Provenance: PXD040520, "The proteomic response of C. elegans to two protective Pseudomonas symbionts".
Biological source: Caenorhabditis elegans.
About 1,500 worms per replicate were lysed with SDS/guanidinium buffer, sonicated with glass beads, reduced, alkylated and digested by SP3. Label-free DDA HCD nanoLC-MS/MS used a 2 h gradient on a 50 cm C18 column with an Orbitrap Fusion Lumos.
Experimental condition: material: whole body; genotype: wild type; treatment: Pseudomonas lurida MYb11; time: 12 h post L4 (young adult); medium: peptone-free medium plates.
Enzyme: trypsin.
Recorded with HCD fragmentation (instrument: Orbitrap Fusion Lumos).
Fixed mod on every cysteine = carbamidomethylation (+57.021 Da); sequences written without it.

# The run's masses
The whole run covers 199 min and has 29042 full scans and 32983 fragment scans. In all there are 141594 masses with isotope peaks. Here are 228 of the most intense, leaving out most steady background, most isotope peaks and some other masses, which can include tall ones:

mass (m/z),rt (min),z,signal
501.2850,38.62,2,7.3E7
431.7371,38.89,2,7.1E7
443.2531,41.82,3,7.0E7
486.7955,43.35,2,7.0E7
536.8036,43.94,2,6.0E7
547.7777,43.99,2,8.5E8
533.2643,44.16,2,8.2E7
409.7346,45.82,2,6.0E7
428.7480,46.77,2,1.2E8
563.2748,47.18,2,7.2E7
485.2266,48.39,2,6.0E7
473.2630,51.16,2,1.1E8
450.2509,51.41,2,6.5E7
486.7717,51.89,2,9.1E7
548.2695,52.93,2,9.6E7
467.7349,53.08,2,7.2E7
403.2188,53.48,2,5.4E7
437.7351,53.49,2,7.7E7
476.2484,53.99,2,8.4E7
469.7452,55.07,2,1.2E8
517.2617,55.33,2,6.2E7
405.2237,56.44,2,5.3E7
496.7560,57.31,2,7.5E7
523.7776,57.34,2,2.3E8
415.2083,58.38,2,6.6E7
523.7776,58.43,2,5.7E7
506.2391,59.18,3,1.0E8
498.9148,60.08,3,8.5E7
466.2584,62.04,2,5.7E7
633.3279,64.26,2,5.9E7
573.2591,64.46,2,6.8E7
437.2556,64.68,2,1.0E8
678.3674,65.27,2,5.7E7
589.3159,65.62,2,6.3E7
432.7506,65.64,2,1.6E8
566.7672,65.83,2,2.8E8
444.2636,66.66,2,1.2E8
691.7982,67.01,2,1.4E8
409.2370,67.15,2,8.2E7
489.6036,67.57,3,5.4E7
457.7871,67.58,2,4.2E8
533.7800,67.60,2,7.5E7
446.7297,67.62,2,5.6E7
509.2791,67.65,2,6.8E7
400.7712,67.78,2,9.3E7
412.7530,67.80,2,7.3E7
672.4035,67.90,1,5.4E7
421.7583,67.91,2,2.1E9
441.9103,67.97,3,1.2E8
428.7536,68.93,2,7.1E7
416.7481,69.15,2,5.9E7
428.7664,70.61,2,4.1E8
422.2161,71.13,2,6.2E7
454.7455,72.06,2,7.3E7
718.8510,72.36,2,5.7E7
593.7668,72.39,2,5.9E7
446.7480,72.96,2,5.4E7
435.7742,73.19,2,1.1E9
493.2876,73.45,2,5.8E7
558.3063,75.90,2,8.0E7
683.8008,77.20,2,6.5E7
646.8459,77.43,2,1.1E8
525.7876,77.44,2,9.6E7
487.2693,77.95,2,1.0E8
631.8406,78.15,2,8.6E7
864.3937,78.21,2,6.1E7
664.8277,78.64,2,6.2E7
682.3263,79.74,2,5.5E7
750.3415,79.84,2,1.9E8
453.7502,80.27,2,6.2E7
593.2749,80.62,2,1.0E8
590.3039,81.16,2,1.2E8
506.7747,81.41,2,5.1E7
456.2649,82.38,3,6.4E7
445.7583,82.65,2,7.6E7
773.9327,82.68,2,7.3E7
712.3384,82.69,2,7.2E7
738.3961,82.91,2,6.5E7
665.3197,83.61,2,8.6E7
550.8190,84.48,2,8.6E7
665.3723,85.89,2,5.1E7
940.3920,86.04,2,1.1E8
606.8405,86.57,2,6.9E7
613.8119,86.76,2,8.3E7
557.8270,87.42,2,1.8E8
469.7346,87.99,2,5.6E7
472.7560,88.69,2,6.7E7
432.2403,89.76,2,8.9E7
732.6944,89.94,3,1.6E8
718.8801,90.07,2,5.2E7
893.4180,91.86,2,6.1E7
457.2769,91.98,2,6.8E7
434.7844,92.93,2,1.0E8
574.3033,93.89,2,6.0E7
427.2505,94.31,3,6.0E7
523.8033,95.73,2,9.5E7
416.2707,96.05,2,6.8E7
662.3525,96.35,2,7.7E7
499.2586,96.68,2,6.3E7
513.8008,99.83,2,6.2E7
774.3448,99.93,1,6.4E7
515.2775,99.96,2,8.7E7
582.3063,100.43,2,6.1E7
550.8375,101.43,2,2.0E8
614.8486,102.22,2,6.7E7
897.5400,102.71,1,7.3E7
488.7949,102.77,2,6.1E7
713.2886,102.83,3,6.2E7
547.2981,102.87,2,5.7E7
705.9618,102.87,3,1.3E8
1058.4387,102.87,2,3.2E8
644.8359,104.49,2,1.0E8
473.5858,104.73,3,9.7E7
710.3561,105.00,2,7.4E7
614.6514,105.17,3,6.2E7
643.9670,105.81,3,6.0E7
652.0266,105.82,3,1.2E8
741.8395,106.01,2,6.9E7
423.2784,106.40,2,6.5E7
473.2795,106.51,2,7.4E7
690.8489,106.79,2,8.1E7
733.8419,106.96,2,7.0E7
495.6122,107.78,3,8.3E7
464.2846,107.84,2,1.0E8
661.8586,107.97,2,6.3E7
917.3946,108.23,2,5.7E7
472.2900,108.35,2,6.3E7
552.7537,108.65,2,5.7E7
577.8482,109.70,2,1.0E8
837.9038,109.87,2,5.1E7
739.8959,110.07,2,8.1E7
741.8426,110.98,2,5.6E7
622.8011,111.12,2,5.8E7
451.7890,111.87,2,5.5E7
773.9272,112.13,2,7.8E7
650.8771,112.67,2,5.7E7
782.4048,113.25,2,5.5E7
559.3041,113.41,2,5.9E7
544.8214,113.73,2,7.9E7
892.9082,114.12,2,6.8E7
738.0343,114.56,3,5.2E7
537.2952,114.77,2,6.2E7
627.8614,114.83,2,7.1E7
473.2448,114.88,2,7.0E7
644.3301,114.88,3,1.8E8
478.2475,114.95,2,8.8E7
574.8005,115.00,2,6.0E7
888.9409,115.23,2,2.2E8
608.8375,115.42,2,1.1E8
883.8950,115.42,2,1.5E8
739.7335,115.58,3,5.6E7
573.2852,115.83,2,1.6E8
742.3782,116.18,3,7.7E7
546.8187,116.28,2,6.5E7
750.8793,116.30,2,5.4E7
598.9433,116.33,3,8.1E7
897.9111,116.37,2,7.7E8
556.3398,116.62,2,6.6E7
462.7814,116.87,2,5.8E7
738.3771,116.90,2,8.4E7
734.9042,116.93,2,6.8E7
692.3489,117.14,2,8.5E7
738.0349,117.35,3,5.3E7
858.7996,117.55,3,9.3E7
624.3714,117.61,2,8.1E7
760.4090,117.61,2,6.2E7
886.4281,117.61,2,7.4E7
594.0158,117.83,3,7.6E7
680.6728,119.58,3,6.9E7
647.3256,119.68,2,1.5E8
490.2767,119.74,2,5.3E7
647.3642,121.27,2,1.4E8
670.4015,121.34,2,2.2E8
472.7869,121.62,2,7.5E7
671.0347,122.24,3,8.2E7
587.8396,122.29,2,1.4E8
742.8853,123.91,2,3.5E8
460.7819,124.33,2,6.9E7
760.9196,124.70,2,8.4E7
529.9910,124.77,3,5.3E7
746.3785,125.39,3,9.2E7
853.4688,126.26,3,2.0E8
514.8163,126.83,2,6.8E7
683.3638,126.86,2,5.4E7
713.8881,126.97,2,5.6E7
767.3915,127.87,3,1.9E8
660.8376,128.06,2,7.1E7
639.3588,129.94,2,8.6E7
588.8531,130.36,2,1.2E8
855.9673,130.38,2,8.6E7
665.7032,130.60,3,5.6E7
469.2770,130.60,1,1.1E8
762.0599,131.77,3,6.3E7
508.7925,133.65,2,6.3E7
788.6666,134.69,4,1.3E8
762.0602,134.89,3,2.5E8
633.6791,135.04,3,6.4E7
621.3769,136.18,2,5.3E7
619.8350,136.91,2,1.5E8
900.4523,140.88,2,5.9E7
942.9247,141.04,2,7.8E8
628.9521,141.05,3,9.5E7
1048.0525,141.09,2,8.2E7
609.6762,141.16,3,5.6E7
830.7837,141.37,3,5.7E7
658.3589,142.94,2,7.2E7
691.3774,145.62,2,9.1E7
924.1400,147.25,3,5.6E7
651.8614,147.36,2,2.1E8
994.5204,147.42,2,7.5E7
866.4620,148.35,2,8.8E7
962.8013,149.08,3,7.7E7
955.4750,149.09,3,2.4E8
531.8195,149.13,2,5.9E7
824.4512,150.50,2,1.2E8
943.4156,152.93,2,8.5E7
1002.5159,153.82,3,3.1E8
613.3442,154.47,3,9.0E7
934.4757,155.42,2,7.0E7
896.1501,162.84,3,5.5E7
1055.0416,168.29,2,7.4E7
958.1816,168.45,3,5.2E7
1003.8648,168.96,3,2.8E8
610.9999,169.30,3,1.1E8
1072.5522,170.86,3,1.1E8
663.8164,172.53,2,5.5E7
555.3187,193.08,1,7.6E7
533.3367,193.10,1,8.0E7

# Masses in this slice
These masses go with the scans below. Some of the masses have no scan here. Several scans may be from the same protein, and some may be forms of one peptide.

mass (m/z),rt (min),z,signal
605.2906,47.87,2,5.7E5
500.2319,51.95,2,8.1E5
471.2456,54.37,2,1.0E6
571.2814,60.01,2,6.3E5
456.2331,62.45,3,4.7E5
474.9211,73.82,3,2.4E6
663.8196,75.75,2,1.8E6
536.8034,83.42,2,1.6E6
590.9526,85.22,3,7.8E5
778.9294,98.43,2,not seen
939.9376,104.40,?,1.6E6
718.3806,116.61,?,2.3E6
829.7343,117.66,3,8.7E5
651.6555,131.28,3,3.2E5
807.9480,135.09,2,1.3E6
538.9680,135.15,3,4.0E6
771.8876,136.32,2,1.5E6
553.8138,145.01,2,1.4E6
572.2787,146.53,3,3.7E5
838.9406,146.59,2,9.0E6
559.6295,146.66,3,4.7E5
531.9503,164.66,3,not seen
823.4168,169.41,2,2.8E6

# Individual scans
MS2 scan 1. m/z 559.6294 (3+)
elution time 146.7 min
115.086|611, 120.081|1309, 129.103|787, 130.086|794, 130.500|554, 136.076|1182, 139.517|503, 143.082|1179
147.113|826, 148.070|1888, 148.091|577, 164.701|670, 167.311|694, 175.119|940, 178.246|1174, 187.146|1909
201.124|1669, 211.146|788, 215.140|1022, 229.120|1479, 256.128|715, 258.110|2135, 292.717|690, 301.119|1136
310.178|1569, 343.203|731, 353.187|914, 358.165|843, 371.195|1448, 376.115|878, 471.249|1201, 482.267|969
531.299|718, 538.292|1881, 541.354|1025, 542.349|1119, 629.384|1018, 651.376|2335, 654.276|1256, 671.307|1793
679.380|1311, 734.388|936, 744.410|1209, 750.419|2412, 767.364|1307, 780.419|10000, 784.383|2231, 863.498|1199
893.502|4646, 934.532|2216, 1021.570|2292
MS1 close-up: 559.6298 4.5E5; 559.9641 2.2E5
Proposed sequence: AADLADNLIEIDLYK
How sure: very strong, 99%
Assigned peaks:
a2 115.086
y1-18 129.103
y1-17 130.086
imm(Y) 136.076
b2 143.082
y1 147.113
int(DL-28) 201.124
int(DL) 229.120
b3 258.110
int(ADN) 301.119
y2 310.178
b4-18 353.187
int(EID) 358.165
b4 371.195
int(IEID) 471.249
y4 538.292
y5 651.376
b7-17 654.276
b7 671.307
b8-17 767.364
y6 780.419
b8 784.383
y7 893.502

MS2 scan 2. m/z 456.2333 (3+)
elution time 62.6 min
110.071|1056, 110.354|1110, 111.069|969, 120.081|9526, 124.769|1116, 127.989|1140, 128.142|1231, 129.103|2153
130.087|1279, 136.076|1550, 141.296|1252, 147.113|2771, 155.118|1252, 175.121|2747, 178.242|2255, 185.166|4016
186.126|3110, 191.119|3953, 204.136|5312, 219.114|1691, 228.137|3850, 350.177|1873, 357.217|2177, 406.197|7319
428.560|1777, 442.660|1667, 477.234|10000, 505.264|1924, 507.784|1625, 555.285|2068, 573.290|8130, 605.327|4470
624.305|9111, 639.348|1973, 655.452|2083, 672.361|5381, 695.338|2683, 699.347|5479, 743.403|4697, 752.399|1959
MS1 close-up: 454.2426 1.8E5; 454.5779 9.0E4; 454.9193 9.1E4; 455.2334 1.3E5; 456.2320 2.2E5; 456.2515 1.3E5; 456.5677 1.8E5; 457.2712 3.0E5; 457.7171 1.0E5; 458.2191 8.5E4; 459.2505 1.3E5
Proposed sequence: KEVTDVAFASDGK
How sure: very strong, 99%
Assigned peaks:
imm(F) 120.081
y1-18 129.103
y1-17 130.087
y1 147.113
y2-18 186.126
int(AF-28) 191.119
y2 204.136
int(AF) 219.114
b3 357.217
y4 406.197
y5 477.234
y11(2+) 555.285
b5 573.290
y6 624.305
b6 672.361
y7 695.338
b7 743.403

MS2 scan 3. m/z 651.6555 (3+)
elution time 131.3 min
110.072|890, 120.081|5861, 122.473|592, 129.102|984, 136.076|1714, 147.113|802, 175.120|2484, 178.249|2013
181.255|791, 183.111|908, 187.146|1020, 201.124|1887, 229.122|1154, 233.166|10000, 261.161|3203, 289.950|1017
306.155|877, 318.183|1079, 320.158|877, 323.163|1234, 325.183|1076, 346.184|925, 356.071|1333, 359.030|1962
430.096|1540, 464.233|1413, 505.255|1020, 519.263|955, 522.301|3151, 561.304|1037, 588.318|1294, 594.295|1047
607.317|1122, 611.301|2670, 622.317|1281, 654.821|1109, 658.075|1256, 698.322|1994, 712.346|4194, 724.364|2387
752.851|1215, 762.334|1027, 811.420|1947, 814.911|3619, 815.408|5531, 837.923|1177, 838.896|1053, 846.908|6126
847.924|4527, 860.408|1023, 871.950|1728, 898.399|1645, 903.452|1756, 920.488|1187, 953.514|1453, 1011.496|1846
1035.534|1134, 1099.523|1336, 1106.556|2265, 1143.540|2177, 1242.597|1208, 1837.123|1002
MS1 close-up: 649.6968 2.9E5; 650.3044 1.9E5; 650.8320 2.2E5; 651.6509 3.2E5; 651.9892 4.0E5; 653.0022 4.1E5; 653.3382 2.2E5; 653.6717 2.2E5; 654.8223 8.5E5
Proposed sequence: FLGLQSHADM[+15.9949]ISDSLFR
How sure: strong, 90%
Assigned peaks:
imm(H) 110.072
imm(F) 120.081
y1 175.120
a2 233.166
b2 261.161
b3 318.183
y4 522.301
y6 724.364
y13-18(2+) 752.851
y15-64(2+) 814.911
y15-64(2+) isotope 815.408
y15(2+) 846.908
y16(2+) 903.452
y8-64 920.488
y9 1099.523
y10-64 1106.556

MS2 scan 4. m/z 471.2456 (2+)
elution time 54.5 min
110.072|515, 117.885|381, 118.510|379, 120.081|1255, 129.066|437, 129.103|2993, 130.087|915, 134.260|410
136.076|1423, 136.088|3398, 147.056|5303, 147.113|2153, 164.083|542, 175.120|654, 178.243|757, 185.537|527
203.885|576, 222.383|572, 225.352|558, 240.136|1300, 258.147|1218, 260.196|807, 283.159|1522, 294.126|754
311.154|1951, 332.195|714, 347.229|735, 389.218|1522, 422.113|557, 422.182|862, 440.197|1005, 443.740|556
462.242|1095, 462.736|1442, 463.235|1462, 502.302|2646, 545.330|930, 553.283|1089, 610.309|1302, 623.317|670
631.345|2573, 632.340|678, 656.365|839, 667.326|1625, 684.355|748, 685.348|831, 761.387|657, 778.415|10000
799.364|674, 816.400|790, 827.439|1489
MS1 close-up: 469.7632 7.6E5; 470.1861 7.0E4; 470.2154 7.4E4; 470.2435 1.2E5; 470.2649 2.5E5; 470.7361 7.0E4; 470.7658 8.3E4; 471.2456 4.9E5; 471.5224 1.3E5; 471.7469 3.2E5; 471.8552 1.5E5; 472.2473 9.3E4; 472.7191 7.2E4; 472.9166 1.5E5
Proposed sequence: [+26.0157]-HFELGGQK
How sure: moderate, 80%
Assigned peaks:
imm(H) 110.072
imm(F) 120.081
y1-18 129.103
y1-17 130.087
a1 136.088
y1 147.113
b1 164.083
y2-17 258.147
a2 283.159
b2 311.154
y3 332.195
y4 389.218
b3-18 422.182
b3 440.197
parent-18(2+) 462.242
parent-17(2+) 462.736
parent-17(2+) isotope 463.235
y5 502.302
b4 553.283
b5 610.309
y6 631.345
b6 667.326
y7-17 761.387
y7 778.415

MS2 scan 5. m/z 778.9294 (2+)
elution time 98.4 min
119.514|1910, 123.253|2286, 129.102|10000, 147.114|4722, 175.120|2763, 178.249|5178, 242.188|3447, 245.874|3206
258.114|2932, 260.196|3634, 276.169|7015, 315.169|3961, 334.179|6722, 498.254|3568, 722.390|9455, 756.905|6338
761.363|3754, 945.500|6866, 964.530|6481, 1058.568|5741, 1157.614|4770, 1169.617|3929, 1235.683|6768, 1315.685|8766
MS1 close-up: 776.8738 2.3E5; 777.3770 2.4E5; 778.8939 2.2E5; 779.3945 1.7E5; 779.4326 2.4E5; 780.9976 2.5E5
Proposed sequence: IKEQIDEAQELLK
How sure: very strong, 99%
Assigned peaks:
y1-18 129.102
y1 147.114
b2 242.188
y2 260.196
y12(2+) 722.390
y8 945.500
y9 1058.568
y10-17 1169.617
y11 1315.685

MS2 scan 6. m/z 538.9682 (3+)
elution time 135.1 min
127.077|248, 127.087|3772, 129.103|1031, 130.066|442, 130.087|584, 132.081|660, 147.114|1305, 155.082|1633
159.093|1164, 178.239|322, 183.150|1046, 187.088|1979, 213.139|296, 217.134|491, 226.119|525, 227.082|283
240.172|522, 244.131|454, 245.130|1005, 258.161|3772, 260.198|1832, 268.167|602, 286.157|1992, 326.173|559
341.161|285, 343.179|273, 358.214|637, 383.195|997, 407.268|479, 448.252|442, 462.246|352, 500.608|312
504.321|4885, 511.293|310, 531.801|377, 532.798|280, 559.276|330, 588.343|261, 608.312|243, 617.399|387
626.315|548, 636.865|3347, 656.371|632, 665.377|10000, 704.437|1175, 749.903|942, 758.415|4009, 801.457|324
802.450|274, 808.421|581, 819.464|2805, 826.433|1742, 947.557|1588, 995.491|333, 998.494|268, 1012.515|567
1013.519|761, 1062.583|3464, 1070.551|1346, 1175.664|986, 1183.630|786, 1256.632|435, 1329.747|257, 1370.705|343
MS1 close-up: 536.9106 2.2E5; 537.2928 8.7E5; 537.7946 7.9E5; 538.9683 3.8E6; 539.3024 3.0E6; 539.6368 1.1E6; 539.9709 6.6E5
Proposed sequence: VWGPIDKDSLPFLK
How sure: very strong, 99%
Assigned peaks:
int(GP-28) 127.087
y1-18 129.103
y1-17 130.087
y1 147.114
int(GP) 155.082
imm(W) 159.093
int(PF-28) 217.134
int(DK) 244.131
int(PF) 245.130
a2 258.161
y2 260.198
int(GPI) 268.167
b2 286.157
int(PID) 326.173
int(WGP) 341.161
b3 343.179
int(LPF) 358.214
int(GPID) 383.195
y3 407.268
y4 504.321
y9(2+) 531.801
y10(2+) 588.343
y5 617.399
y11(2+) 636.865
y12-18(2+) 656.371
y12(2+) 665.377
y6 704.437
y13-17(2+) 749.903
y13(2+) 758.415
y7-18 801.457
y7 819.464
y8 947.557
b9 998.494
y9 1062.583
y10 1175.664
y12 1329.747

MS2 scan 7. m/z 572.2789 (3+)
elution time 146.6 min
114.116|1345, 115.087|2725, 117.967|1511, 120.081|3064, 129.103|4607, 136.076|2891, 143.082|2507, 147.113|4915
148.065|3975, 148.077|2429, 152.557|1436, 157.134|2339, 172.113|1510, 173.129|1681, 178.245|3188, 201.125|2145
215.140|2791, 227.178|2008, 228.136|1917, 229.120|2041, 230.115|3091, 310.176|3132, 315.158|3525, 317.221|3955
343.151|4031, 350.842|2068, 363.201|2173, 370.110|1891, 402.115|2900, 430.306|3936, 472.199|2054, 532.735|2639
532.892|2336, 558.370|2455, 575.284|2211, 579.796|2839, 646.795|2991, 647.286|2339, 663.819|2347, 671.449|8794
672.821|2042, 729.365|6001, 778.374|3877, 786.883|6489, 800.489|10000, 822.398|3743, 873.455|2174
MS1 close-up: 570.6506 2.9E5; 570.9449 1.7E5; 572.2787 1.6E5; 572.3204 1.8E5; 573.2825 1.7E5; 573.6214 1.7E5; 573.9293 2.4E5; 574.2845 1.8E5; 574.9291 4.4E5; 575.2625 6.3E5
Against scan 1, the neutral mass is about 37.95 Da heavier. The peaks in common include scan 1's b2, y1 and y2.
Proposed sequence: AADLADNLIEIDLYK and a calcium ion in place of two protons (+37.947 Da), position not fixed by the fragments
How sure: strong, 90%
Assigned peaks:
a2 115.087
y1-18 129.103
imm(Y) 136.076
b2 143.082
y1 147.113
a3 230.115
y2 310.176
y9(2+) 579.796
y11-18(2+) 663.819
y11(2+) 672.821
y12(2+) 729.365
y13-17(2+) 778.374
y13(2+) 786.883
y14(2+) 822.398

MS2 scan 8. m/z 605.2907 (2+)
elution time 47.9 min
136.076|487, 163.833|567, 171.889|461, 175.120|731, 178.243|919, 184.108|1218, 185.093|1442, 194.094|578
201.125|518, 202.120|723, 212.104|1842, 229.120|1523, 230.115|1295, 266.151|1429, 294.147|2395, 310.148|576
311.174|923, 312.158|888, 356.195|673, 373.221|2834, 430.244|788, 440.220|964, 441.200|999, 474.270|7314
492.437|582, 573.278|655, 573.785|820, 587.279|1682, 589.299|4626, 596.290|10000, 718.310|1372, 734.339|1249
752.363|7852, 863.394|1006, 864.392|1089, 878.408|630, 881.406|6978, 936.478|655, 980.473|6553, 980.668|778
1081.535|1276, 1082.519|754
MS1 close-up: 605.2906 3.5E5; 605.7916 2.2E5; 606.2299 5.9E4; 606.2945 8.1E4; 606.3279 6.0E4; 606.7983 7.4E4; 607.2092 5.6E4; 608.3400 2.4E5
Proposed sequence: QTVEYDTPTR
How sure: very strong, 99%
Assigned peaks:
imm(Y) 136.076
y1 175.120
int(TV) 201.125
a2 202.120
b2-18 212.104
int(VE) 229.120
b2 230.115
b3-18 311.174
b3-17 312.158
y3-17 356.195
y3 373.221
b4-18 440.220
y4 474.270
y5 589.299
parent-18(2+) 596.290
b6-18 718.310
y6 752.363
y7-18 863.394
y7-18 isotope 864.392
y7 881.406
y8 980.473

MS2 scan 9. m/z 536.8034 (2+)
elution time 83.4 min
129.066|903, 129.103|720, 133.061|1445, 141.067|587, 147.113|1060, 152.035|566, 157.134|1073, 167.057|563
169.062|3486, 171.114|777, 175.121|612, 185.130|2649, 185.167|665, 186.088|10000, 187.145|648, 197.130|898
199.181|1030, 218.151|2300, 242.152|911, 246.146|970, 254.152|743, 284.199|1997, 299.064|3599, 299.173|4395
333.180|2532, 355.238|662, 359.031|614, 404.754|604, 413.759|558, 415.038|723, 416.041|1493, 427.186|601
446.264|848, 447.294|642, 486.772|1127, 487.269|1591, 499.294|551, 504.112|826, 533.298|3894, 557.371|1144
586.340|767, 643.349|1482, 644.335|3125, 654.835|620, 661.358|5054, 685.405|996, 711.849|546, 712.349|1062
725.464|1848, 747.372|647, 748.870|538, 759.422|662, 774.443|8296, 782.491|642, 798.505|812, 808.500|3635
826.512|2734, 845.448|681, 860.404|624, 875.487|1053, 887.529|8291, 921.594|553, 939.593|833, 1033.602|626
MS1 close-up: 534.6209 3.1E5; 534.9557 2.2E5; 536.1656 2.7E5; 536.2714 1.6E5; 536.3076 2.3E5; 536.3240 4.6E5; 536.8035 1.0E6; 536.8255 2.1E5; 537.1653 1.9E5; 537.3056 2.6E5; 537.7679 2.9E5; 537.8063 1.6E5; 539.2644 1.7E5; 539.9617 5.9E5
Proposed sequence: GQLLQSIDAK
How sure: very strong, 99%
Assigned peaks:
y1-18 129.103
y1 147.113
b2-17 169.062
b2 186.088
y2 218.151
int(QL) 242.152
b3 299.173
y3 333.180
int(QLL) 355.238
y4 446.264
y9-18(2+) 499.294
y5 533.298
y6-18 643.349
y6-17 644.335
y6 661.358
y7 774.443
y8 887.529

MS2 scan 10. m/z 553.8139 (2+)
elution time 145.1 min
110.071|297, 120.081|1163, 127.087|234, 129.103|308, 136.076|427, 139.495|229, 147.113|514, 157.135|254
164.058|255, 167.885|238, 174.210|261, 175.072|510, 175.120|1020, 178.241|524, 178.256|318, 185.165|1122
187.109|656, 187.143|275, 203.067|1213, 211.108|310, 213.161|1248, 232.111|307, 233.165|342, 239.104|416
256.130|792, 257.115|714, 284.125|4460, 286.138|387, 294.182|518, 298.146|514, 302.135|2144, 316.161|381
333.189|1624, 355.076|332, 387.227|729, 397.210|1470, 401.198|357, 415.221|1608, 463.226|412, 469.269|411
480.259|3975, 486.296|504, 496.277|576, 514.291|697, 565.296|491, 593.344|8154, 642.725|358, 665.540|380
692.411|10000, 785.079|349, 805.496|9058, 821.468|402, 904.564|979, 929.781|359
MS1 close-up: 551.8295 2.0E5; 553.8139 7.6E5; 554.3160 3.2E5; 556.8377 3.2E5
Proposed sequence: N[+0.9840]SVLVLFGTR
How sure: very strong, 99%
Assigned peaks:
imm(F) 120.081
a2 175.072
y1 175.120
int(VL-28) 185.165
int(SV) 187.109
b2 203.067
int(VL) 213.161
b3-18 284.125
b3 302.135
y3-17 316.161
y3 333.189
a4 387.227
b4-18 397.210
b4 415.221
y4-17 463.226
y4 480.259
a5 486.296
b5-18 496.277
b5 514.291
y5 593.344
y6 692.411
y7 805.496
y8 904.564

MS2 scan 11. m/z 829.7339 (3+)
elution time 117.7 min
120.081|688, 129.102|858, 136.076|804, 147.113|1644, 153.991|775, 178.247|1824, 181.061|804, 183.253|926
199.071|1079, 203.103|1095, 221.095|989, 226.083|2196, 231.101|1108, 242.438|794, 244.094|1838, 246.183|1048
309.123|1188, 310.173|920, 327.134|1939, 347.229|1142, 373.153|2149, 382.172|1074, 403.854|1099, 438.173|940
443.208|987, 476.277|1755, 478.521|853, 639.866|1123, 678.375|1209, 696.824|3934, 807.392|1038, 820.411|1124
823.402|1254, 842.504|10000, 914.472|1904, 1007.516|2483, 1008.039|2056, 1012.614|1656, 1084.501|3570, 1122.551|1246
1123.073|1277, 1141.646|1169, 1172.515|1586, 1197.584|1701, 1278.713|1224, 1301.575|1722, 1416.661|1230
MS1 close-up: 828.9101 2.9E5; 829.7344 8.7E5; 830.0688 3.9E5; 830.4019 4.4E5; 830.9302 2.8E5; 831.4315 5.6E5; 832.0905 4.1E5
Proposed sequence: ENTEGEYSGLEHEAVPGIVESIK
How sure: strong, 90%
Assigned peaks:
y1-18 129.102
imm(Y) 136.076
y1 147.113
int(TE-28) 203.103
b2-18 226.083
int(TE) 231.101
b2 244.094
b3-18 327.134
y3 347.229
y4 476.277
y12(2+) 639.866
y8 842.504
y17(2+) 914.472
y19(2+) 1007.516
y10 1012.614
y21(2+) 1122.551
y11 1141.646
y12 1278.713

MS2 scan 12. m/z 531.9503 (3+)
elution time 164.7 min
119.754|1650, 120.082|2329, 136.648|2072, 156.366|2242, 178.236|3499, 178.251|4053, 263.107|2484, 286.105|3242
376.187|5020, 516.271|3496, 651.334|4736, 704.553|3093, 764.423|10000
Proposed sequence: SSELVQSVLDFIEK
How sure: weak, 60%
Assigned peaks:
imm(F) 120.082
b3-18 286.105
int(LDF) 376.187
b5 516.271
y5 651.334
y6 764.423

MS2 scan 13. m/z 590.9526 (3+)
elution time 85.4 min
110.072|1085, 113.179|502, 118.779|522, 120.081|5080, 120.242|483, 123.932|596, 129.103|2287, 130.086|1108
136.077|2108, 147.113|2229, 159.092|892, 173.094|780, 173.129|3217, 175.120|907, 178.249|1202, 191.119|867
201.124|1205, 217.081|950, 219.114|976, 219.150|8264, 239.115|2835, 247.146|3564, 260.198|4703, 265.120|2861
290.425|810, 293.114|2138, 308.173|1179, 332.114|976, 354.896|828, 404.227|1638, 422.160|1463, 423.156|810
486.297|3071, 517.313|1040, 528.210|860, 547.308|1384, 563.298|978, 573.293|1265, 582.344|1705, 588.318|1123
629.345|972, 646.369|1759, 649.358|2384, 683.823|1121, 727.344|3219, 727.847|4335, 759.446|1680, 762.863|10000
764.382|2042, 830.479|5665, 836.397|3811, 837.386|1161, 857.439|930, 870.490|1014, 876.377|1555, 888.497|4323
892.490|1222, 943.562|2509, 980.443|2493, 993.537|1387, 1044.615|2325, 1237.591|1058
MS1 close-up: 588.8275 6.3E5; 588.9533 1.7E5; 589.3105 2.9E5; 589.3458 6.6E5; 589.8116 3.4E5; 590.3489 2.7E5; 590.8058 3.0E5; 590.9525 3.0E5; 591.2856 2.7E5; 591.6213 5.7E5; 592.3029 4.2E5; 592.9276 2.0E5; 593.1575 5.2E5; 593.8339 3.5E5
Proposed sequence: VFASEDETKDYPELK
How sure: very strong, 99%
Assigned peaks:
imm(F) 120.081
y1-18 129.103
y1-17 130.086
imm(Y) 136.077
y1 147.113
int(FA-28) 191.119
int(SE) 217.081
int(FA) 219.114
a2 219.150
b2 247.146
y2 260.198
y4 486.297
y5 649.358
y11(2+) 683.823
y12(2+) 727.344
y12(2+) isotope 727.847
y13(2+) 762.863
y6 764.382
y14(2+) 836.397
y7 892.490
y8 993.537
y10 1237.591

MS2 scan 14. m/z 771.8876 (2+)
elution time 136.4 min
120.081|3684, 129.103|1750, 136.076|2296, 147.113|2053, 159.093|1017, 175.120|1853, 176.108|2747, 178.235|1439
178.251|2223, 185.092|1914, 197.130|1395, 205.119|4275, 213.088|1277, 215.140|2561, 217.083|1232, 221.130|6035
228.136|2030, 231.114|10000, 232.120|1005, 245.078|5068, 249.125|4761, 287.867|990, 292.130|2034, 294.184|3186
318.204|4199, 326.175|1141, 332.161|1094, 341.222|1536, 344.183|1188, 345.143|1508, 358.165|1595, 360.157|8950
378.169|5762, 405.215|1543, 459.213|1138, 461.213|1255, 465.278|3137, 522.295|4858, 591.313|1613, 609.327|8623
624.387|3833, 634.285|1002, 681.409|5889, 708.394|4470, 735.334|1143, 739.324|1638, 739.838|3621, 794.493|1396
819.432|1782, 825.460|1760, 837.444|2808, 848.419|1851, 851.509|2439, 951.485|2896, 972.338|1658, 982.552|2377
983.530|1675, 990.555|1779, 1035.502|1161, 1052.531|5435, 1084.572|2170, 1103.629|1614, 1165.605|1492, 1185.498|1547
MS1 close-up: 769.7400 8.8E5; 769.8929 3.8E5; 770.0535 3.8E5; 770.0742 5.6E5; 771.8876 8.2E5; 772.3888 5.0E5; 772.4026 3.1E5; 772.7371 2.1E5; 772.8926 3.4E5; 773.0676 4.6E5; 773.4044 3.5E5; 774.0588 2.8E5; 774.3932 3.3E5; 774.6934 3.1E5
Proposed sequence: DELTTSAGFVVEFK
How sure: very strong, 99%
Assigned peaks:
imm(F) 120.081
y1-18 129.103
y1 147.113
a2 217.083
b2 245.078
y2 294.184
b3 358.165
y3-18 405.215
b4 459.213
y4 522.295
y7 825.460
y9 983.530
y10 1084.572

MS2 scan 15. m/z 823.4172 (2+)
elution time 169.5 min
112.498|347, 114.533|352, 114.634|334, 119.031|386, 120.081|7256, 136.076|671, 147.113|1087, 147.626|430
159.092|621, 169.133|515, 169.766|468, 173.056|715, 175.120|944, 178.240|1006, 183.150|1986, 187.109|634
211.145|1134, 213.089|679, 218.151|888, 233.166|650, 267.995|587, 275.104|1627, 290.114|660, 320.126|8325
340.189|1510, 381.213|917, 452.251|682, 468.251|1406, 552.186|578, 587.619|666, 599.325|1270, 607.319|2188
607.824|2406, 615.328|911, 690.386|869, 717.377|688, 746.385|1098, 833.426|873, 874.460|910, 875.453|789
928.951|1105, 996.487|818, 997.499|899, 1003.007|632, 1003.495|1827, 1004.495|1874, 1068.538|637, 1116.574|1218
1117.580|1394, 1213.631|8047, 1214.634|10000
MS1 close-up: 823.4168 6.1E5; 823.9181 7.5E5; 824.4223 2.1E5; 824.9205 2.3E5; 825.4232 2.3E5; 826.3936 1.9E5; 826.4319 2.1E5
Proposed sequence: DGFIPLEQFFAYAK
How sure: very strong, 99%
Assigned peaks:
imm(F) 120.081
imm(Y) 136.076
y1 147.113
b2 173.056
int(IP-28) 183.150
int(IP) 211.145
y2 218.151
b3 320.126
int(PLE) 340.189
y3 381.213
y4 452.251
int(PLEQ) 468.251
y5 599.325
y10(2+) 607.319
y10(2+) isotope 607.824
y6 746.385
y7 874.460
y8 1003.495
y8 isotope 1004.495
y9 1116.574
y9 isotope 1117.580
y10 1213.631
y10 isotope 1214.634

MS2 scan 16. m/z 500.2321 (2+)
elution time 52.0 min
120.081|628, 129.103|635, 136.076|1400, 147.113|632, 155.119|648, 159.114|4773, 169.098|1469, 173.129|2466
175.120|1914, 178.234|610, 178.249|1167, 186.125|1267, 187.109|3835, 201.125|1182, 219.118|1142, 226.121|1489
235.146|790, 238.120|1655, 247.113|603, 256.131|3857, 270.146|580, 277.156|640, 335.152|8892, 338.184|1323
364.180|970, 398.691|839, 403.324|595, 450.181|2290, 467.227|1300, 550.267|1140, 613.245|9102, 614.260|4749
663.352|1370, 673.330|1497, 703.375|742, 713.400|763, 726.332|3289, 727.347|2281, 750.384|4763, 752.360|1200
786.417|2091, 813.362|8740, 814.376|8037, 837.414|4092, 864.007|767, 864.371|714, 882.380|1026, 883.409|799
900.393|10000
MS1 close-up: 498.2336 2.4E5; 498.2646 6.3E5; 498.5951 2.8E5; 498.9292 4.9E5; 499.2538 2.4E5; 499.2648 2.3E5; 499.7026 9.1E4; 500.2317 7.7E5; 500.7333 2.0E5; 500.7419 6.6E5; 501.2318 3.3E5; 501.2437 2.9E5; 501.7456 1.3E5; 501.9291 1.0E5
Proposed sequence: VSSLYDCR
How sure: very strong, 99%
Assigned peaks:
imm(Y) 136.076
a2 159.114
b2-18 169.098
int(SL-28) 173.129
y1 175.120
b2 187.109
int(SL) 201.125
b3-18 256.131
int(LY) 277.156
y2 335.152
y3 450.181
y4 613.245
y5 726.332
y6 813.362
y7-18 882.380
y7 900.393

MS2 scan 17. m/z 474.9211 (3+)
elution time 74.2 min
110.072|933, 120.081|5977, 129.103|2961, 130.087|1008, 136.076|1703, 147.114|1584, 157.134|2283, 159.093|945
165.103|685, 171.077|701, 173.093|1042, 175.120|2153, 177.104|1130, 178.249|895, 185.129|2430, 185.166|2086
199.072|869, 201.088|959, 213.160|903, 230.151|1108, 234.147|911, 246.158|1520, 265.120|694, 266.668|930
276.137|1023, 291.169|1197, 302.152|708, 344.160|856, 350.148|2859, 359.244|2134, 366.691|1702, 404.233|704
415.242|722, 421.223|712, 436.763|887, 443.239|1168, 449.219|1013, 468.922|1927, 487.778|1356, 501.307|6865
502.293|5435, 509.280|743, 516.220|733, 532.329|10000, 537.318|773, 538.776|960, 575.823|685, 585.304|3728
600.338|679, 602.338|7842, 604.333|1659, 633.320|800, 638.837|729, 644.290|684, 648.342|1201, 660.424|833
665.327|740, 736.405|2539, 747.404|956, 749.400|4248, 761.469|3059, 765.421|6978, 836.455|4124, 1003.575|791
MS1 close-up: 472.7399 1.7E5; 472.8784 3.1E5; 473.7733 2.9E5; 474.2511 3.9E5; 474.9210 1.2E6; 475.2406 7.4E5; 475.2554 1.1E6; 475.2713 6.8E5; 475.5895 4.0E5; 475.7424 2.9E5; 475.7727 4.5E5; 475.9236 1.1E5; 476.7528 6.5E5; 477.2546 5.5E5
Proposed sequence: QSGFGGQTKPIFR
How sure: very strong, 99%
Assigned peaks:
imm(F) 120.081
y1 175.120
b2-17 199.072
y4(2+) 266.668
int(GGQT) 344.160
parent-18(3+) 468.922
y9(2+) 502.293
b6-18 516.220
y4 532.329
y10(2+) 575.823
y11(2+) 604.333
b7-18 644.290
y5 660.424
y6 761.469
y9 1003.575

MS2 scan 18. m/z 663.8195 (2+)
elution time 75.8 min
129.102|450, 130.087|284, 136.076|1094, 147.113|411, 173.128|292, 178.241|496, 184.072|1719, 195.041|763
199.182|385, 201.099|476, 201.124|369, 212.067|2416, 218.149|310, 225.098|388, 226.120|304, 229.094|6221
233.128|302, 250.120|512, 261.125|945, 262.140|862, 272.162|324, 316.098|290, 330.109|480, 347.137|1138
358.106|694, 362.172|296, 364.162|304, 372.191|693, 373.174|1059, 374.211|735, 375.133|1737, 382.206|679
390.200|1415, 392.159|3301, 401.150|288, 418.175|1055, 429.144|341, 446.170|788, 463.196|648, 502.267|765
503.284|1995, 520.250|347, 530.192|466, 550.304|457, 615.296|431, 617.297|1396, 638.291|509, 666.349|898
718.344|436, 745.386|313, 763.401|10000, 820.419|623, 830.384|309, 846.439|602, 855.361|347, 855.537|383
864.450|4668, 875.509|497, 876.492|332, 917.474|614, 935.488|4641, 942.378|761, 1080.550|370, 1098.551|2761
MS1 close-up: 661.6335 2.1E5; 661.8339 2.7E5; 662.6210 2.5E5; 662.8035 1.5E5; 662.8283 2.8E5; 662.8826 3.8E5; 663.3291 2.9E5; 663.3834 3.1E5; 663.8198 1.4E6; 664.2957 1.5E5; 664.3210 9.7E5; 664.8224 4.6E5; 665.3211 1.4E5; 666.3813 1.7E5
Proposed sequence: NNYATPYLQDK
How sure: very strong, 99%
Assigned peaks:
y1-18 129.102
y1-17 130.087
imm(Y) 136.076
y1 147.113
a2 201.099
b2-17 212.067
b2 229.094
int(PY-28) 233.128
int(PY) 261.125
y2 262.140
int(TPY) 362.172
a3 364.162
y3-18 372.191
y3-17 373.174
int(PYL) 374.211
b3-17 375.133
y6(2+) 382.206
y3 390.200
b3 392.159
b4-17 446.170
b4 463.196
int(PYLQ) 502.267
y4 503.284
int(PYLQD) 617.297
y5 666.349
y6-18 745.386
y6 763.401
y7-18 846.439
y7 864.450
y8-18 917.474
y8 935.488
y9-18 1080.550
y9 1098.551

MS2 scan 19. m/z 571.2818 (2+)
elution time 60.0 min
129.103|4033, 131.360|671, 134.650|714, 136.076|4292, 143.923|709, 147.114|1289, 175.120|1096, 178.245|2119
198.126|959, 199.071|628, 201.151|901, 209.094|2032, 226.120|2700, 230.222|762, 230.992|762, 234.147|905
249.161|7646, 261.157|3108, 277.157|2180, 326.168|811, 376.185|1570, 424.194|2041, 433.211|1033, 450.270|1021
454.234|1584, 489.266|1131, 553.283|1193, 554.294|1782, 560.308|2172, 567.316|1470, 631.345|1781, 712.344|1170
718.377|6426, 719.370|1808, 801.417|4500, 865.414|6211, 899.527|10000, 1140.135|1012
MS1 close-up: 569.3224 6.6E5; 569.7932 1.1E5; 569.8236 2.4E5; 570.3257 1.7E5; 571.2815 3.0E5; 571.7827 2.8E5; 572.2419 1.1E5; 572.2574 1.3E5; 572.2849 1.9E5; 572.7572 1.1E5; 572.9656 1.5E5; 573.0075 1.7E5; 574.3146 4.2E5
Proposed sequence: YLM[+15.9949]SAALDNK
How sure: very strong, 99%
Assigned peaks:
y1-18 129.103
imm(Y) 136.076
y1 147.114
a2 249.161
y2 261.157
b2 277.157
y3 376.185
b3 424.194
y8(2+) 433.211
y4 489.266
y5 560.308
y6 631.345
y7 718.377
y8-64 801.417
y8 865.414

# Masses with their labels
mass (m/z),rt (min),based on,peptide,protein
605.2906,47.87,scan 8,QTVEYDTPTR,WD_REPEATS_REGION domain-containing protein (G5EFD7)
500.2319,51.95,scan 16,VSSLYDCR,WD_REPEATS_REGION domain-containing protein (G5EFD7)
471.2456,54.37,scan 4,[+26.0157]-HFELGGQK (uncertain),"rpl-36A, if the peptide is right"
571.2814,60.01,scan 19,YLM[+15.9949]SAALDNK,WD_REPEATS_REGION domain-containing protein (G5EFD7)
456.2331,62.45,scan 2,KEVTDVAFASDGK,WD_REPEATS_REGION domain-containing protein (G5EFD7)
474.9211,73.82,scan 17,QSGFGGQTKPIFR,rpl-36A
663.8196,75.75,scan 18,NNYATPYLQDK,cpr-5
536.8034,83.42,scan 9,GQLLQSIDAK,WD_REPEATS_REGION domain-containing protein (G5EFD7)
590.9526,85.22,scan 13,VFASEDETKDYPELK,WD_REPEATS_REGION domain-containing protein (G5EFD7)
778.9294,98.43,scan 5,IKEQIDEAQELLK,WD_REPEATS_REGION domain-containing protein (G5EFD7)
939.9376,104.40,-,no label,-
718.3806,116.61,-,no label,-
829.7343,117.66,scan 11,ENTEGEYSGLEHEAVPGIVESIK,a variant or close relative of idhg-1
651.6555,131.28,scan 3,FLGLQSHADM[+15.9949]ISDSLFR,idhg-1
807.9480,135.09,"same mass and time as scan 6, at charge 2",VWGPIDKDSLPFLK,acp-6
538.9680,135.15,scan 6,VWGPIDKDSLPFLK,acp-6
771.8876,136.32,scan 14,DELTTSAGFVVEFK,acp-6
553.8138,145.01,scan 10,N[+0.9840]SVLVLFGTR,acp-6
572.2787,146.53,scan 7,AADLADNLIEIDLYK with a calcium ion in place of two protons (+37.947 Da); the site is not settled,acp-6
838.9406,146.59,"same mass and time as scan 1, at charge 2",AADLADNLIEIDLYK,acp-6
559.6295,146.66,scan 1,AADLADNLIEIDLYK,acp-6
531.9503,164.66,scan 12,SSELVQSVLDFIEK (uncertain),"idhg-1, if the peptide is right"
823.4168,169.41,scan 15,DGFIPLEQFFAYAK,acp-6

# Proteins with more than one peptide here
- Scans 1, 6, 7, 10, 14 and 15: 5 peptides of Histidine phosphatase family protein (acp-6, Q9GUF2). These scans cover residues 29-38, 159-172, 199-213, 303-316 and 354-367 of its 381 residues.
- Scans 2, 5, 8, 9, 13, 16 and 19: 7 peptides of WD_REPEATS_REGION domain-containing protein (CELE_F46C5.9, G5EFD7). These scans cover residues 92-104, 133-142, 206-215, 223-240, 362-376 and 435-447 of its 451 residues.
- Scans 3 and 11: 2 peptides of Isocitrate dehydrogenase [NAD] subunit, mitochondrial (idhg-1, Q20049) or of its close relatives. Scan 12 may belong here too.